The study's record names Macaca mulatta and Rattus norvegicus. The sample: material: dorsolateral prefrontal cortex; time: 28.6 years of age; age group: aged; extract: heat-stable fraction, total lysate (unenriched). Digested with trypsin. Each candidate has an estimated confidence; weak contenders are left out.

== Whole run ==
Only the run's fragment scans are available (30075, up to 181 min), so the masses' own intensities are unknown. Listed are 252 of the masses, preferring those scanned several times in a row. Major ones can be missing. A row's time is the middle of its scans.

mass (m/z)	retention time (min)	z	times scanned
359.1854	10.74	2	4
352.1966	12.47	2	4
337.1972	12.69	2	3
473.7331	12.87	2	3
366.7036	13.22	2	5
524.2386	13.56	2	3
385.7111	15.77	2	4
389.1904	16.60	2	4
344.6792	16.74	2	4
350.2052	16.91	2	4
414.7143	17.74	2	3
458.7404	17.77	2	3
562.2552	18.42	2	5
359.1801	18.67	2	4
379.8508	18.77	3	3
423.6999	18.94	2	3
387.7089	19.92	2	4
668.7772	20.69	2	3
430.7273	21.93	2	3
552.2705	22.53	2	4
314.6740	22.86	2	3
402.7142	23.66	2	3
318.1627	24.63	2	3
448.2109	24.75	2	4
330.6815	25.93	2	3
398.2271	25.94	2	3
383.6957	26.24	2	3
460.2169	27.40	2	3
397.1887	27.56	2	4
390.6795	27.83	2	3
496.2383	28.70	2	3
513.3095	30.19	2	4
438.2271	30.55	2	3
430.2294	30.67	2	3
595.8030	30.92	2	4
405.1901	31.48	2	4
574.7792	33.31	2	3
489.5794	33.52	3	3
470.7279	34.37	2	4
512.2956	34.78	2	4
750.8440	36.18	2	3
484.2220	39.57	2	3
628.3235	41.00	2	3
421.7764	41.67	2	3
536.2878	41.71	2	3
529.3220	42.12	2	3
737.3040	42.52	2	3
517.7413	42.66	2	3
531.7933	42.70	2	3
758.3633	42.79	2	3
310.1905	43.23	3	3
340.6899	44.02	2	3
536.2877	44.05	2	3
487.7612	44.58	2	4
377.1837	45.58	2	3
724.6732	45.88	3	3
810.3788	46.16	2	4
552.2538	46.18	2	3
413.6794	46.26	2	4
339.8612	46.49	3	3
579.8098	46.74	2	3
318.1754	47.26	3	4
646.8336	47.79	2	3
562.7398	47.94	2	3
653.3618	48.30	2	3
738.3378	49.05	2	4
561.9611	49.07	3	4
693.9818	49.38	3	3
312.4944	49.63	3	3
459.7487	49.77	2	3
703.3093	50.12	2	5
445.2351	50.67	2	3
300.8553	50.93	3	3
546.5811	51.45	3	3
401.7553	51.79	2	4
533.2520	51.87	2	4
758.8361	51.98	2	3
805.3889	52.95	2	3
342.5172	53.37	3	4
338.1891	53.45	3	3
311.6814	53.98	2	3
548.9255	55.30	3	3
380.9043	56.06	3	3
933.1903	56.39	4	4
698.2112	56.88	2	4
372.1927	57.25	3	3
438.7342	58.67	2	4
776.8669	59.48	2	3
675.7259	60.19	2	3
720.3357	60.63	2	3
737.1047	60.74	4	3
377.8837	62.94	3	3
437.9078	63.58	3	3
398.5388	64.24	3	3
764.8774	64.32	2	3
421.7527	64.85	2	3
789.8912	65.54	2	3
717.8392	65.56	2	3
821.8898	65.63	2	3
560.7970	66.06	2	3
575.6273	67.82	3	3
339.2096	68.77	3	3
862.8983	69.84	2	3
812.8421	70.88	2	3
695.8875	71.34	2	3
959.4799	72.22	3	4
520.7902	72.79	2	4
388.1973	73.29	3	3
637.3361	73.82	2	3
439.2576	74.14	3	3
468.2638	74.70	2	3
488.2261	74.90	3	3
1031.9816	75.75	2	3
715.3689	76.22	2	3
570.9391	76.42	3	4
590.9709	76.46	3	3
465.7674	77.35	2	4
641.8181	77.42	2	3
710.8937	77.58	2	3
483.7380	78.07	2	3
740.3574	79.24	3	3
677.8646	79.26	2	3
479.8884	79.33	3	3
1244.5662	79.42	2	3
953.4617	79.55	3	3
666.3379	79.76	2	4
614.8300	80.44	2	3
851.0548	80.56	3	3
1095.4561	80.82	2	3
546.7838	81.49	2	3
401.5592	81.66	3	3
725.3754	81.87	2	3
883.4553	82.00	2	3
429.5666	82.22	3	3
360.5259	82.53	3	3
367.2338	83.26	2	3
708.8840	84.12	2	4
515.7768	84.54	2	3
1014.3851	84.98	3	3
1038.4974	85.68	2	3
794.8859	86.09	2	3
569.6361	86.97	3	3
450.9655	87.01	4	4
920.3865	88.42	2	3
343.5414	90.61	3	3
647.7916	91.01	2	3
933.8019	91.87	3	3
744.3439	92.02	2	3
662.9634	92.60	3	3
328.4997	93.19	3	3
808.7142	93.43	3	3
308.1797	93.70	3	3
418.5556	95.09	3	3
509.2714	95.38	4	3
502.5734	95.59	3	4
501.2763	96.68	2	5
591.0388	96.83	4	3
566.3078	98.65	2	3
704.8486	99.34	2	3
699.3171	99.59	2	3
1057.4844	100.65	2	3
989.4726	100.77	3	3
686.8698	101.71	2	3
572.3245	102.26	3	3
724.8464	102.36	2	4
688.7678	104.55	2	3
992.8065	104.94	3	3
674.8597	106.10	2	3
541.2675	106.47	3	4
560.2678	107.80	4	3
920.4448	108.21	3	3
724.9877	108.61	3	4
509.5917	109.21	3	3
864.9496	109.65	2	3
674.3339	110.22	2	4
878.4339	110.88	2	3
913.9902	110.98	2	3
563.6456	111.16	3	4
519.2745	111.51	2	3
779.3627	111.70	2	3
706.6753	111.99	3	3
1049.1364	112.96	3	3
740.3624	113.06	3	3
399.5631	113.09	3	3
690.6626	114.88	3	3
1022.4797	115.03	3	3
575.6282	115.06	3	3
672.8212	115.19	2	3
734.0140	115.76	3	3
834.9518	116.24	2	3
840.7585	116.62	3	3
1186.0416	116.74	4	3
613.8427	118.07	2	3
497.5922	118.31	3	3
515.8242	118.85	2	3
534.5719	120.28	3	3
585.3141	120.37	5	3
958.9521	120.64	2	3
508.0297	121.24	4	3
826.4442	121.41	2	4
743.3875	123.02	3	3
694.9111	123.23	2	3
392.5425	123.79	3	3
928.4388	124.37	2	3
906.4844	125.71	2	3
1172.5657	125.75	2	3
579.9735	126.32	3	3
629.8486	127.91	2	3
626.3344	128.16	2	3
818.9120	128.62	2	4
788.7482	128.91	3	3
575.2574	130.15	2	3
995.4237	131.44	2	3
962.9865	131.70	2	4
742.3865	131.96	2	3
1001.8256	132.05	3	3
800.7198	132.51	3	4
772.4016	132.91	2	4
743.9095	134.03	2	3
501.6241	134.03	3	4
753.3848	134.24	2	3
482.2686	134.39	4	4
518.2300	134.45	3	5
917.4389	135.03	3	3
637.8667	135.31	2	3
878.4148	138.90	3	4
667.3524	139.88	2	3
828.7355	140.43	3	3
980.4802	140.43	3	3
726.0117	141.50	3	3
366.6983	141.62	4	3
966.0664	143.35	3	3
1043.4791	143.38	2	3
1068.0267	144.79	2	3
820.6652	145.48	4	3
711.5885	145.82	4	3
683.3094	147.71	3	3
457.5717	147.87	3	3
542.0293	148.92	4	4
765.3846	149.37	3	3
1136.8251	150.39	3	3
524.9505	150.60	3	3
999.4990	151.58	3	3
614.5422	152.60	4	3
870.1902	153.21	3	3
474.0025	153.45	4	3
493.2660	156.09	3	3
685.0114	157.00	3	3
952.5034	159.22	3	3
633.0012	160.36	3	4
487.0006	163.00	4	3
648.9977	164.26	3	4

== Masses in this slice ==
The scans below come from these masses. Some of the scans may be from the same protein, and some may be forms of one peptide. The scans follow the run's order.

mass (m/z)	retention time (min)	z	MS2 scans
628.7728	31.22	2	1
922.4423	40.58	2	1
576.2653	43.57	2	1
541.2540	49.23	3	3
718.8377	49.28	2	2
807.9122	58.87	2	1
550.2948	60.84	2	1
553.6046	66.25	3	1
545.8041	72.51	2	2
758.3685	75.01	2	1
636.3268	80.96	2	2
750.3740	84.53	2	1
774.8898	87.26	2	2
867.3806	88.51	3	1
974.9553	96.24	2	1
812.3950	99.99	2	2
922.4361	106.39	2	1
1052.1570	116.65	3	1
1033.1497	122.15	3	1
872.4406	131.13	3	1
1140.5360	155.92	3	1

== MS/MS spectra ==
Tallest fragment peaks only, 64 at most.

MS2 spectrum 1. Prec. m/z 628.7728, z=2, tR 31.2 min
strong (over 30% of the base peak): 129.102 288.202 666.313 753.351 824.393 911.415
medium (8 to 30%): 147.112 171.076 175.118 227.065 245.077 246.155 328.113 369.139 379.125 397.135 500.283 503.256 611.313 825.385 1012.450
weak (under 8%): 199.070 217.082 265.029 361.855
Matches:
1) EDTSASYQEAR	confident, 99%
Source protein: Erythrocyte membrane protein band 4.1 like 1 (EPB41L1, F6UAX5)
Fragment annotation: 753.351: y6, 824.393: y7, 666.313: y5, 911.415: y8, 246.155: y2, 175.118: y1, 503.256: y4, 328.113: b3-H2O, 1012.450: y9, 245.077: b2, 227.065: b2-H2O, 217.082: a2

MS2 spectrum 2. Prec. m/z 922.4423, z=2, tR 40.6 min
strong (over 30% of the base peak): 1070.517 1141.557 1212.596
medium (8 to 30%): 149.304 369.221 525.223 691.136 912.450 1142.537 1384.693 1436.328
Matches:
1) EATGTTAAAGTGGATEQPPR	probable, 90%
Source protein: Spliceosome associated factor 1, recruiter of U4/U6.U5 tri-snRNP (SART1, H9G1L4)
Fragment annotation: 1070.517: y11, 1212.596: y13, 1141.557: y12, 912.450: y9, 1384.693: y15, 369.221: y3

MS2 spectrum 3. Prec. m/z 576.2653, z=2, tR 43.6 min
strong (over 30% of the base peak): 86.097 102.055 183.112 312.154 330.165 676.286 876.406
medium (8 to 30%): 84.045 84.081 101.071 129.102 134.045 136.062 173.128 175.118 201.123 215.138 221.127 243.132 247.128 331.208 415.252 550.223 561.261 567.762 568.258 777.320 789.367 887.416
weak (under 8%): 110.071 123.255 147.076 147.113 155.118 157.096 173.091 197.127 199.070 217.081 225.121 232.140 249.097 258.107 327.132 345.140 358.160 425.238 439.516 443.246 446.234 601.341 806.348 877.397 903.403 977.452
Matches:
1) SSTSIDDDVGR	probable, 90%
Source protein: Protein piccolo (PCLO, F7HKA9)
Fragment annotation: 86.097: imm(L/I), 676.286: y6, 876.406: y8, 789.367: y7, 175.118: y1, 331.208: y3, 561.261: y5, 977.452: y9, 446.234: y4, 258.107: b3-H2O, 345.140: b4-H2O, 147.076: a2, 232.140: y2

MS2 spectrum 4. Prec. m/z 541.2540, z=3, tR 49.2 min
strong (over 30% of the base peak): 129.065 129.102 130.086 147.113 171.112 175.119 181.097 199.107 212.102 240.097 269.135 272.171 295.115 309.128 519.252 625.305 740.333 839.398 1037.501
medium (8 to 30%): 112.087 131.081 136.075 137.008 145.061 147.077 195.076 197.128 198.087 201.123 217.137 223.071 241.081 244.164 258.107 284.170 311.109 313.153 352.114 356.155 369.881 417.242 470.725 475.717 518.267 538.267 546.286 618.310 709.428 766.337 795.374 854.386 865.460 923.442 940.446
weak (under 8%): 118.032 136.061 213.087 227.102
Matches:
1) EQEPTPTVDSHEPR	confident, 99%
Source protein: Jupiter microtubule associated homolog 2 (EGK_12348, G7NQS7)
Fragment annotation: 240.097: b2-H2O, 272.171: y2, 1037.501: y9, 519.252: y9++, 171.112: internal PT-CO, 740.333: y6, 199.107: internal PT, 175.119: y1, 625.305: y5, 839.398: y7, 181.097: internal PT-H2O, 940.446: y8, 538.267: y4, 470.725: y8++, 241.081: b2-NH3, 618.310: y11++, 258.107: b2, 201.123: internal TV, 313.153: y5++, 112.087: imm(R-NH3), 227.102: internal EP

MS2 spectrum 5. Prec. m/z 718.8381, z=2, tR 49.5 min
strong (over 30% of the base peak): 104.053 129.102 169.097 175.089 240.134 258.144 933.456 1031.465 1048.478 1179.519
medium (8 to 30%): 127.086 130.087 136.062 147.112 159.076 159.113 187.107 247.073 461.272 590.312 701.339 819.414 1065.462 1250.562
Matches:
1) VSAMDNTQENSLK	confident, 99%
Source protein: a variant or close relative of Erythrocyte membrane protein band 4.1 like 1 (EPB41L1, F6UAX5)
Fragment annotation: 1048.478: y9, 240.134: b3-H2O, 169.097: b2-H2O, 933.456: y8, 104.053: imm(M), 1179.519: y10, 258.144: b3, 129.102: y1-H2O, 1031.465: y9-NH3, 187.107: b2, 819.414: y7, 1250.562: y11, 461.272: y4, 701.339: y6-NH3, 159.076: internal SA, 159.113: a2, 590.312: y5, 130.087: y1-NH3, 147.112: y1, 247.073: internal MD

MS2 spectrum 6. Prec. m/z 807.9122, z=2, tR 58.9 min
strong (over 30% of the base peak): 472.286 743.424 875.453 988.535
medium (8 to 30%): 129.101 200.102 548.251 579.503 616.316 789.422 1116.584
Matches:
1) AGAANNQLSTSQPSLR	probable, 90%
Source protein: Protein CUSTOS (EGK_04277, G7N602)
Fragment annotation: 875.453: y8, 472.286: y4, 988.535: y9, 200.102: b3

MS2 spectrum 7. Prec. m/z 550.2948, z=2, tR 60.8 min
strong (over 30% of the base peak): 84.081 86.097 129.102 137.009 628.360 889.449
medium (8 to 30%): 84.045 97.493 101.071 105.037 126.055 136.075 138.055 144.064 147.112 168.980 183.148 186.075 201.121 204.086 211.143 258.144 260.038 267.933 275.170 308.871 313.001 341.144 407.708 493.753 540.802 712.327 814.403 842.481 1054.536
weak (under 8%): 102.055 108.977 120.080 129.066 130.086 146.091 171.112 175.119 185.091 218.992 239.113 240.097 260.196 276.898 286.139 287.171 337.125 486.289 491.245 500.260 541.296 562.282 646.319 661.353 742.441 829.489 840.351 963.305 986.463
Matches:
1) IPPMVATDQK	confident, 99%
Source protein: Protein piccolo (PCLO, F7HKA9)
Fragment annotation: 86.097: imm(L/I), 129.102: y1-H2O, 889.449: y8, 84.081: imm(K-NH3), 147.112: y1, 84.045: imm(Q-NH3), 183.148: a2, 493.753: y9++, 101.071: imm(Q), 258.144: y2-NH3, 275.170: y2, 211.143: b2, 130.086: y1-NH3, 541.296: prec-H2O++, 661.353: y6, 491.245: y4, 562.282: y5
Probably mixed in: LGDPAC(cam)PEIK/2 at m/z 550.28, with 171.112: b2, 260.196: y2, 286.139: b3, 486.289: y4, 646.319: y5, 840.351: b8, 986.463: y9

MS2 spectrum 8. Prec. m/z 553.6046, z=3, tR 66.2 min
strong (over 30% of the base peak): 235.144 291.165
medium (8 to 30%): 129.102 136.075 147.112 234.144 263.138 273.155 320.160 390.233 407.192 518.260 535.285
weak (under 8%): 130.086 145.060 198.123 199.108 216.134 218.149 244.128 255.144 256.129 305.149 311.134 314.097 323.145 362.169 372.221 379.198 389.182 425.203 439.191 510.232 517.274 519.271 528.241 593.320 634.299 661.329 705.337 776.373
Matches:
1) EAQQALGNAAADATEAK	probable, 90%
Source protein: Laminin subunit gamma-1 (LAMC1, F6WVB2)
Fragment annotation: 129.102: y1-H2O, 147.112: y1, 705.337: y7, 130.086: y1-NH3, 776.373: y8, 634.299: y6, 519.271: y5, 510.232: b5-H2O, 439.191: b4-H2O, 311.134: b3-H2O, 528.241: b5, 218.149: y2

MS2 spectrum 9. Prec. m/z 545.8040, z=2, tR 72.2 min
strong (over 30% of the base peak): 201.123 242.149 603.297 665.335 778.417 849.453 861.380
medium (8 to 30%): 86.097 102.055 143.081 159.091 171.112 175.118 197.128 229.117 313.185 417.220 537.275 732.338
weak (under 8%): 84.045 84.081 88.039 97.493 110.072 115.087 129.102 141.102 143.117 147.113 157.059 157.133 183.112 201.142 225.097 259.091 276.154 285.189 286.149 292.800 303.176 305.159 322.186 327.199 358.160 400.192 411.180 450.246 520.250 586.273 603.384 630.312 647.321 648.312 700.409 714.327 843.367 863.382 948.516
Matches:
1) AAVAIQSQFR	confident, 99%
Source protein: Purkinje cell protein 4 (PCP4, H9EPH8)
Fragment annotation: 849.453: y7, 665.335: y5, 242.149: b3, 778.417: y6, 86.097: imm(L/I), 537.275: y4, 313.185: b4, 175.118: y1, 143.081: b2, 171.112: internal AV, 115.087: a2, 948.516: y8, 143.117: internal AV-CO, 648.312: y5-NH3, 84.045: imm(Q-NH3), 647.321: y5-H2O, 285.189: a4, 322.186: y2, 305.159: y2-NH3, 450.246: y3, 520.250: y4-NH3
Probably mixed in: DLEEWNQR/2 at m/z 545.25, with 229.117: b2, 303.176: y2, 358.160: b3, 417.220: y3, 603.297: y4, 732.338: y5, 861.380: y6

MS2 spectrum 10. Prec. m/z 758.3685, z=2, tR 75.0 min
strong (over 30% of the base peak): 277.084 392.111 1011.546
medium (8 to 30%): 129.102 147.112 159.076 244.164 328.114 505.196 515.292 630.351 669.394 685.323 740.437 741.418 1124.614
Matches:
1) M(ox)EDLPSGTPQSLPK	probable, 90%
Source protein: Protein piccolo (PCLO, F7HKA9)
Fragment annotation: 1011.546: y10, 392.111: b3, 277.084: b2, 129.102: y1-H2O, 244.164: y2, 669.394: y6, 328.114: b3-CH4SO, 505.196: b4, 147.112: y1, 1124.614: y11, 159.076: internal GT

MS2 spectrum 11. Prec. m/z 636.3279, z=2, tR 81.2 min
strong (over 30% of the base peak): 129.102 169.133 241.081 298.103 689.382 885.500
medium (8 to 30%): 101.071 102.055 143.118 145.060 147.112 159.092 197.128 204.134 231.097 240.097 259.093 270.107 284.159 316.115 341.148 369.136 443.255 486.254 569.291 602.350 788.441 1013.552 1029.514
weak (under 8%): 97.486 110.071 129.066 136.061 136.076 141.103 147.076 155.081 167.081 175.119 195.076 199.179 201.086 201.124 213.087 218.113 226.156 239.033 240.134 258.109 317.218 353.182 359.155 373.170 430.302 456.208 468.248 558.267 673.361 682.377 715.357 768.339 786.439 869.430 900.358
Matches:
1) EEGAPVSGDLLGK	confident, 99%
Source protein: Erythrocyte membrane protein band 4.1 like 1 (EPB41L1, F6UAX5)
Fragment annotation: 885.500: y9, 129.102: y1-H2O, 298.103: b3-H2O, 689.382: y7, 241.081: b2-H2O, 169.133: internal PV-CO, 102.055: a1, 316.115: b3, 443.255: y9++, 231.097: a2, 197.128: internal PV, 1013.552: y11, 259.093: b2, 204.134: y2, 240.097: internal EGA-H2O, 147.112: y1, 602.350: y6, 145.060: internal SG, 101.071: internal GA-CO, 284.159: internal PVS, 569.291: internal PVSGDL, 369.136: b4-H2O, 430.302: y4, 456.208: internal PVSGD, 317.218: y3, 373.170: internal SGDL, 258.109: internal EGA, 359.155: internal VSGD, 129.066: internal GA

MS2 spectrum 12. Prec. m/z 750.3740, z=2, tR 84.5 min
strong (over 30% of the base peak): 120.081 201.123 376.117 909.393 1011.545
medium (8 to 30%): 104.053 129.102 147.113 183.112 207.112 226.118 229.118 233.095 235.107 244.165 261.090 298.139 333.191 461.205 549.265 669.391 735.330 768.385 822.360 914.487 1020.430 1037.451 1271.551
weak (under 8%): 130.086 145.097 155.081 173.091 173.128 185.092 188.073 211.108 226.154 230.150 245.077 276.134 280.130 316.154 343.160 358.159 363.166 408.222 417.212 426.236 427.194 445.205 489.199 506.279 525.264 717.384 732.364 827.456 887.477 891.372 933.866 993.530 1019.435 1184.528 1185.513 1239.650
Against scan 10, the neutral mass is about 15.99 Da lighter. The peaks in common include scan 10's y1, y2, y6 and y10. Moved by the same mass: that scan's b2 to 261.090, b3 to 376.117, b4 to 489.199.
Matches:
1) MEDLPSGTPQSLPK	confident, 99%
Source protein: Protein piccolo (PCLO, F7HKA9)
Fragment annotation: 376.117: b3, 1011.545: y10, 261.090: b2, 104.053: imm(M), 669.391: y6, 244.165: y2, 129.102: y1-H2O, 233.095: a2, 461.205: a4, 147.113: y1, 914.487: y9, 827.456: y8, 506.279: y10++, 993.530: y10-H2O, 426.236: internal PQSL, 489.199: b4, 130.086: y1-NH3, 226.154: y2-H2O, 1239.650: y12, 343.160: internal PSGT, 358.159: internal EDL
Probably mixed in: EVSFQSSGESEWK/2 at m/z 750.34, with 229.118: b2, 333.191: y2, 549.265: y4, 735.330: y6, 822.360: b8, 909.393: y8, 1037.451: y9, 1271.551: y11

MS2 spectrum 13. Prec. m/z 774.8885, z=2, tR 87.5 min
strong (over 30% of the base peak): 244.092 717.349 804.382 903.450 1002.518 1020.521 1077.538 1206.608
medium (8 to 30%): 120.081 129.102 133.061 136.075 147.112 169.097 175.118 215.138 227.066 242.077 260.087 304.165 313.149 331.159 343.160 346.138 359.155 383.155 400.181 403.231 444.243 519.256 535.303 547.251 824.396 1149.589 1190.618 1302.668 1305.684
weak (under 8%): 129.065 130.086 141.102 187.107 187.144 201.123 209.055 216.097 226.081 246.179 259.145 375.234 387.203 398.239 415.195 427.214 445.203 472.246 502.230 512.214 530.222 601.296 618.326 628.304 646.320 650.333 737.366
Matches:
1) DQVGFVVSPATGSER	confident, 99%
Source protein: Erythrocyte membrane protein band 4.1 like 1 (EPB41L1, F6UAX5)
Fragment annotation: 903.450: y9, 244.092: b2, 804.382: y8, 1206.608: y12, 1002.518: y10, 717.349: y7, 1149.589: y11, 304.165: internal VGF, 400.181: b4, 343.160: b3, 1305.684: y13, 120.081: imm(F), 175.118: y1, 383.155: b4-NH3, 547.251: b5, 519.256: a5, 227.066: b2-NH3, 403.231: internal VGFV, 169.097: internal PA, 141.102: internal PA-CO, 530.222: b5-NH3, 187.107: internal VS, 646.320: b6, 628.304: b6-H2O, 216.097: a2, 226.081: b2-H2O, 618.326: a6

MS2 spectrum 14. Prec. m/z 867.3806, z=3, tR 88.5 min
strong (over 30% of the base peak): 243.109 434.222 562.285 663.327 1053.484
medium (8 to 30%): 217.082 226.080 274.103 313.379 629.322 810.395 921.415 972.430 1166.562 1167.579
Matches:
1) NQSEEQSEASSEQLDQFTQSAEK	probable, 90%
Source protein: Family with sequence similarity 169 member A (FAM169A, G7MUR4)
Fragment annotation: 1053.484: y9, 434.222: y4, 663.327: y6, 243.109: b2, 562.285: y5, 810.395: y7, 226.080: b2-NH3, 1166.562: y10, 217.082: internal SE

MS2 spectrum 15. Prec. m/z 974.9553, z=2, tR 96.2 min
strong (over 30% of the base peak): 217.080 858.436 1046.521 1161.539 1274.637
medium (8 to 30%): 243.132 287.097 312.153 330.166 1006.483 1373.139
Matches:
1) SELEDTLDSTNAQQELR	probable, 90%
Source protein: Myosin heavy chain 14 (MYH14, F7HPP8)
Fragment annotation: 1161.539: y10, 217.080: b2, 1046.521: y9, 1274.637: y11, 858.436: y7, 243.132: internal EL, 330.166: b3, 312.153: b3-H2O

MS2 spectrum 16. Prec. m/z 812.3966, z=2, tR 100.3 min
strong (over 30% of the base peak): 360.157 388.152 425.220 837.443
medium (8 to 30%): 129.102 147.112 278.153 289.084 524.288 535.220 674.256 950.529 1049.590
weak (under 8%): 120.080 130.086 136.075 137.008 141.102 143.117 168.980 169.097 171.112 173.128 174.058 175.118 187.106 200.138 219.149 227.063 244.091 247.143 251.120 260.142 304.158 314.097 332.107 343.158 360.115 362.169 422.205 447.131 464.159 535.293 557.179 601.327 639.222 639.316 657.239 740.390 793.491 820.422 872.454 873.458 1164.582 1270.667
Matches:
1) DSEDQVLPPPLEER	confident, 99%
Source protein: Erythrocyte membrane protein band 4.1 like 1 (EPB41L1, F6UAX5)
Fragment annotation: 837.443: y7, 950.529: y8, 674.256: b6, 1049.590: y9, 740.390: y6, 447.131: b4, 657.239: b6-NH3, 314.097: b3-H2O, 343.158: internal DQV, 175.118: y1, 332.107: b3, 304.158: y2, 820.422: y7-NH3, 557.179: b5-H2O

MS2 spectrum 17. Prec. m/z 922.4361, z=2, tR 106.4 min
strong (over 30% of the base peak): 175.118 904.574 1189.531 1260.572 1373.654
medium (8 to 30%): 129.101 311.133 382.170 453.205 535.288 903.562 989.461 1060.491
Matches:
1) EAQAALAEAQEDLEAER	probable, 90%
Source protein: Myosin heavy chain 14 (MYH14, F7HPP8)
Fragment annotation: 1260.572: y11, 1373.654: y12, 1189.531: y10, 175.118: y1, 1060.491: y9, 311.133: b3-H2O, 453.205: b5-H2O, 382.170: b4-H2O, 989.461: y8

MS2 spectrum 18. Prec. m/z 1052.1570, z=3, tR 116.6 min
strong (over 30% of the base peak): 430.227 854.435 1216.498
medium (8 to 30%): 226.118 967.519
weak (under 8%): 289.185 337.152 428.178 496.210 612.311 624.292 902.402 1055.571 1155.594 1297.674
Matches:
1) DHVFLC(cam)EGEEPQSDLTAATSIPAGAQPGEK	possible, 60%
2) something unlisted	possible, 40%
Source protein: Jupiter microtubule associated homolog 2 (EGK_12348, G7NQS7), if the peptide is right
Fragment annotation: 854.435: y9, 430.227: y4, 1216.498: b10, 226.118: internal PQ, 967.519: y10, 612.311: b5, 1155.594: y12, 1297.674: y14, 428.178: internal PQSD

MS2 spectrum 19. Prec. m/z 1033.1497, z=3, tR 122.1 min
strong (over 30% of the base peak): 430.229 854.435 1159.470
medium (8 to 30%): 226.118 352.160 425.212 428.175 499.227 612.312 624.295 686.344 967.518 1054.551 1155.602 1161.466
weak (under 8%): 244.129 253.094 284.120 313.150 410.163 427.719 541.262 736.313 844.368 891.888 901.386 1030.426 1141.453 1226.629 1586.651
Matches:
1) DHVFLCEGEEPQSDLTAATSIPAGAQPGEK	confident, 99%
Source protein: Jupiter microtubule associated homolog 2 (EGK_12348, G7NQS7)
Fragment annotation: 854.435: y9, 430.229: y4, 1159.470: b10, 428.175: internal PQSD, 352.160: b3, 425.212: internal PAGAQ, 612.312: b5, 967.518: y10, 1155.602: y12, 1054.551: y11, 226.118: internal PQ, 686.344: y7, 499.227: b4, 541.262: y5-NH3, 1030.426: b9, 253.094: b2, 844.368: b7, 1226.629: y13, 1586.651: b14, 901.386: b8, 891.888: b16-H2O++, 244.129: internal TAA, 1141.453: b10-H2O, 313.150: internal PQS, 736.313: b13++, 427.719: y9++

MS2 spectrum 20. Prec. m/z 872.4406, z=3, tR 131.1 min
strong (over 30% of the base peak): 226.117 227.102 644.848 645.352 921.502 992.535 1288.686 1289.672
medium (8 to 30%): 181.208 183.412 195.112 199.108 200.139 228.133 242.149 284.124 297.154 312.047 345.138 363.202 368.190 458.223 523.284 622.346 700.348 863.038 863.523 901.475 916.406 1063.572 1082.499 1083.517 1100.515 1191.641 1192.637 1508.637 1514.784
Matches:
1) TQDISQQDLAPEPGAAAGLEVFTQK selected as M+1	probable, 90%
Source protein: Erythrocyte membrane protein band 4.1 like 1 (EPB41L1, F6UAX5)
Fragment annotation: 1288.686: y13, 992.535: y9, 921.502: y8, 227.102: internal PE, 226.117: internal PGA, 645.352: y13++ iso1, 644.848: y13++, 297.154: internal PGAA, 1063.572: y10, 523.284: y4, 1192.637: y12 iso1, 199.108: internal PE-CO, 1082.499: b10-H2O, 1514.784: y15, 1100.515: b10, 458.223: b4, 345.138: b3, 1191.641: y12, 916.406: b8, 368.190: internal PGAAA, 622.346: y5, 284.124: internal EPG, 242.149: internal AGL

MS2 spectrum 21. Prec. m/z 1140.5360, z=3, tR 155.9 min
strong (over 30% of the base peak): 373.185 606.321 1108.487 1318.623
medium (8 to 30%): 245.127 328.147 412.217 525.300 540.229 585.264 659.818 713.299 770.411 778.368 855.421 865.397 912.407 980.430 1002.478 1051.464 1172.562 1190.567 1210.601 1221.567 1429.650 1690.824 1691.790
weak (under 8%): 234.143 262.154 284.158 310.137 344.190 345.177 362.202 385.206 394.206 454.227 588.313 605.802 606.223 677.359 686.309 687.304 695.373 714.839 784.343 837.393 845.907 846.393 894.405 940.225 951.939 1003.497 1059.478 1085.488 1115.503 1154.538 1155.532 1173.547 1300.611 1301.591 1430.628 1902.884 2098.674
Matches:
1) STPVSQLGSADFPETPDPFQPLGADSGDPFQSK	confident, 99%
Source protein: Epidermal growth factor receptor substrate 15-like 1 (EPS15L1, F6SR49)
Fragment annotation: 606.321: y5, 1318.623: y13, 373.185: internal PFQ, 1108.487: y11, 585.264: internal PDPFQ, 540.229: internal PETPD, 865.397: y8, 770.411: b8, 659.818: y13++, 980.430: y9, 1690.824: y16, 328.147: internal PET, 245.127: internal FP, 778.368: y7, 1051.464: y10, 1172.562: b12-H2O, 412.217: internal PVSQ, 1190.567: b12, 1221.567: y12, 525.300: internal PVSQL, 1429.650: y14-NH3, 1002.478: y19++, 362.202: y3, 1902.884: y18, 695.373: b7-H2O, 951.939: y18++, 845.907: y16++, 894.405: y17-H2O++, 234.143: y2, 284.158: internal PVS, 310.137: internal PDP, 345.177: y3-NH3, 1173.547: b12-NH3, 837.393: y16-NH3++, 385.206: b4, 588.313: y5-H2O, 1300.611: y13-H2O, 454.227: b5-H2O, 1115.503: y21++, 714.839: y14-H2O++, 1301.591: y13-NH3, 344.190: y3-H2O

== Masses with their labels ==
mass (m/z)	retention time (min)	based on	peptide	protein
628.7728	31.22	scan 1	EDTSASYQEAR	EPB41L1
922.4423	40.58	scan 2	EATGTTAAAGTGGATEQPPR	SART1
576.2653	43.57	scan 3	SSTSIDDDVGR	PCLO
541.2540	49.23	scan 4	EQEPTPTVDSHEPR	Jupiter microtubule associated homolog 2 (G7NQS7)
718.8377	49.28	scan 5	VSAMDNTQENSLK	a variant or close relative of EPB41L1
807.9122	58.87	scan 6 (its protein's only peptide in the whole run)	AGAANNQLSTSQPSLR	Protein CUSTOS (G7N602) (rests on one peptide)
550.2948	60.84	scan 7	IPPMVATDQK	PCLO
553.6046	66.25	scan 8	EAQQALGNAAADATEAK	LAMC1
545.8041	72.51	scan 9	AAVAIQSQFR	PCP4
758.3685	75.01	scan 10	M(ox)EDLPSGTPQSLPK	PCLO
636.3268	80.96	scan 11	EEGAPVSGDLLGK	EPB41L1
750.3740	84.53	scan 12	MEDLPSGTPQSLPK	PCLO
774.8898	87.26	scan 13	DQVGFVVSPATGSER	EPB41L1
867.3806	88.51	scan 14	NQSEEQSEASSEQLDQFTQSAEK	FAM169A
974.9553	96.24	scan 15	SELEDTLDSTNAQQELR	MYH14
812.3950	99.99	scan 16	DSEDQVLPPPLEER	EPB41L1
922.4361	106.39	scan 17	EAQAALAEAQEDLEAER	MYH14
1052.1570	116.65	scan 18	DHVFLC(cam)EGEEPQSDLTAATSIPAGAQPGEK (uncertain)	Jupiter microtubule associated homolog 2 (G7NQS7), if the peptide is right
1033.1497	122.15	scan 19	DHVFLCEGEEPQSDLTAATSIPAGAQPGEK	Jupiter microtubule associated homolog 2 (G7NQS7)
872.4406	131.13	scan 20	TQDISQQDLAPEPGAAAGLEVFTQK selected as M+1	EPB41L1
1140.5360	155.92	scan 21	STPVSQLGSADFPETPDPFQPLGADSGDPFQSK	EPS15L1

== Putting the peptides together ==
- Scans 1, 5, 11, 13, 16 and 20: 6 peptides of Erythrocyte membrane protein band 4.1 like 1 (EPB41L1, F6UAX5) or of its close relatives.
- Scans 3, 7, 10 and 12: 3 peptides of Protein piccolo (PCLO, F7HKA9). These scans cover residues 1163-1172, 1273-1286 and 1593-1603 of its 5181 residues.
- Scans 4 and 19: 2 peptides of Jupiter microtubule associated homolog 2 (EGK_12348, G7NQS7). These scans cover residues 129-158 and 169-182 of its 206 residues. Scan 18 may belong here too.
- Scans 15 and 17: 2 peptides of Myosin heavy chain 14 (MYH14, F7HPP8). These scans cover residues 1173-1189 and 1211-1227 of its 2035 residues.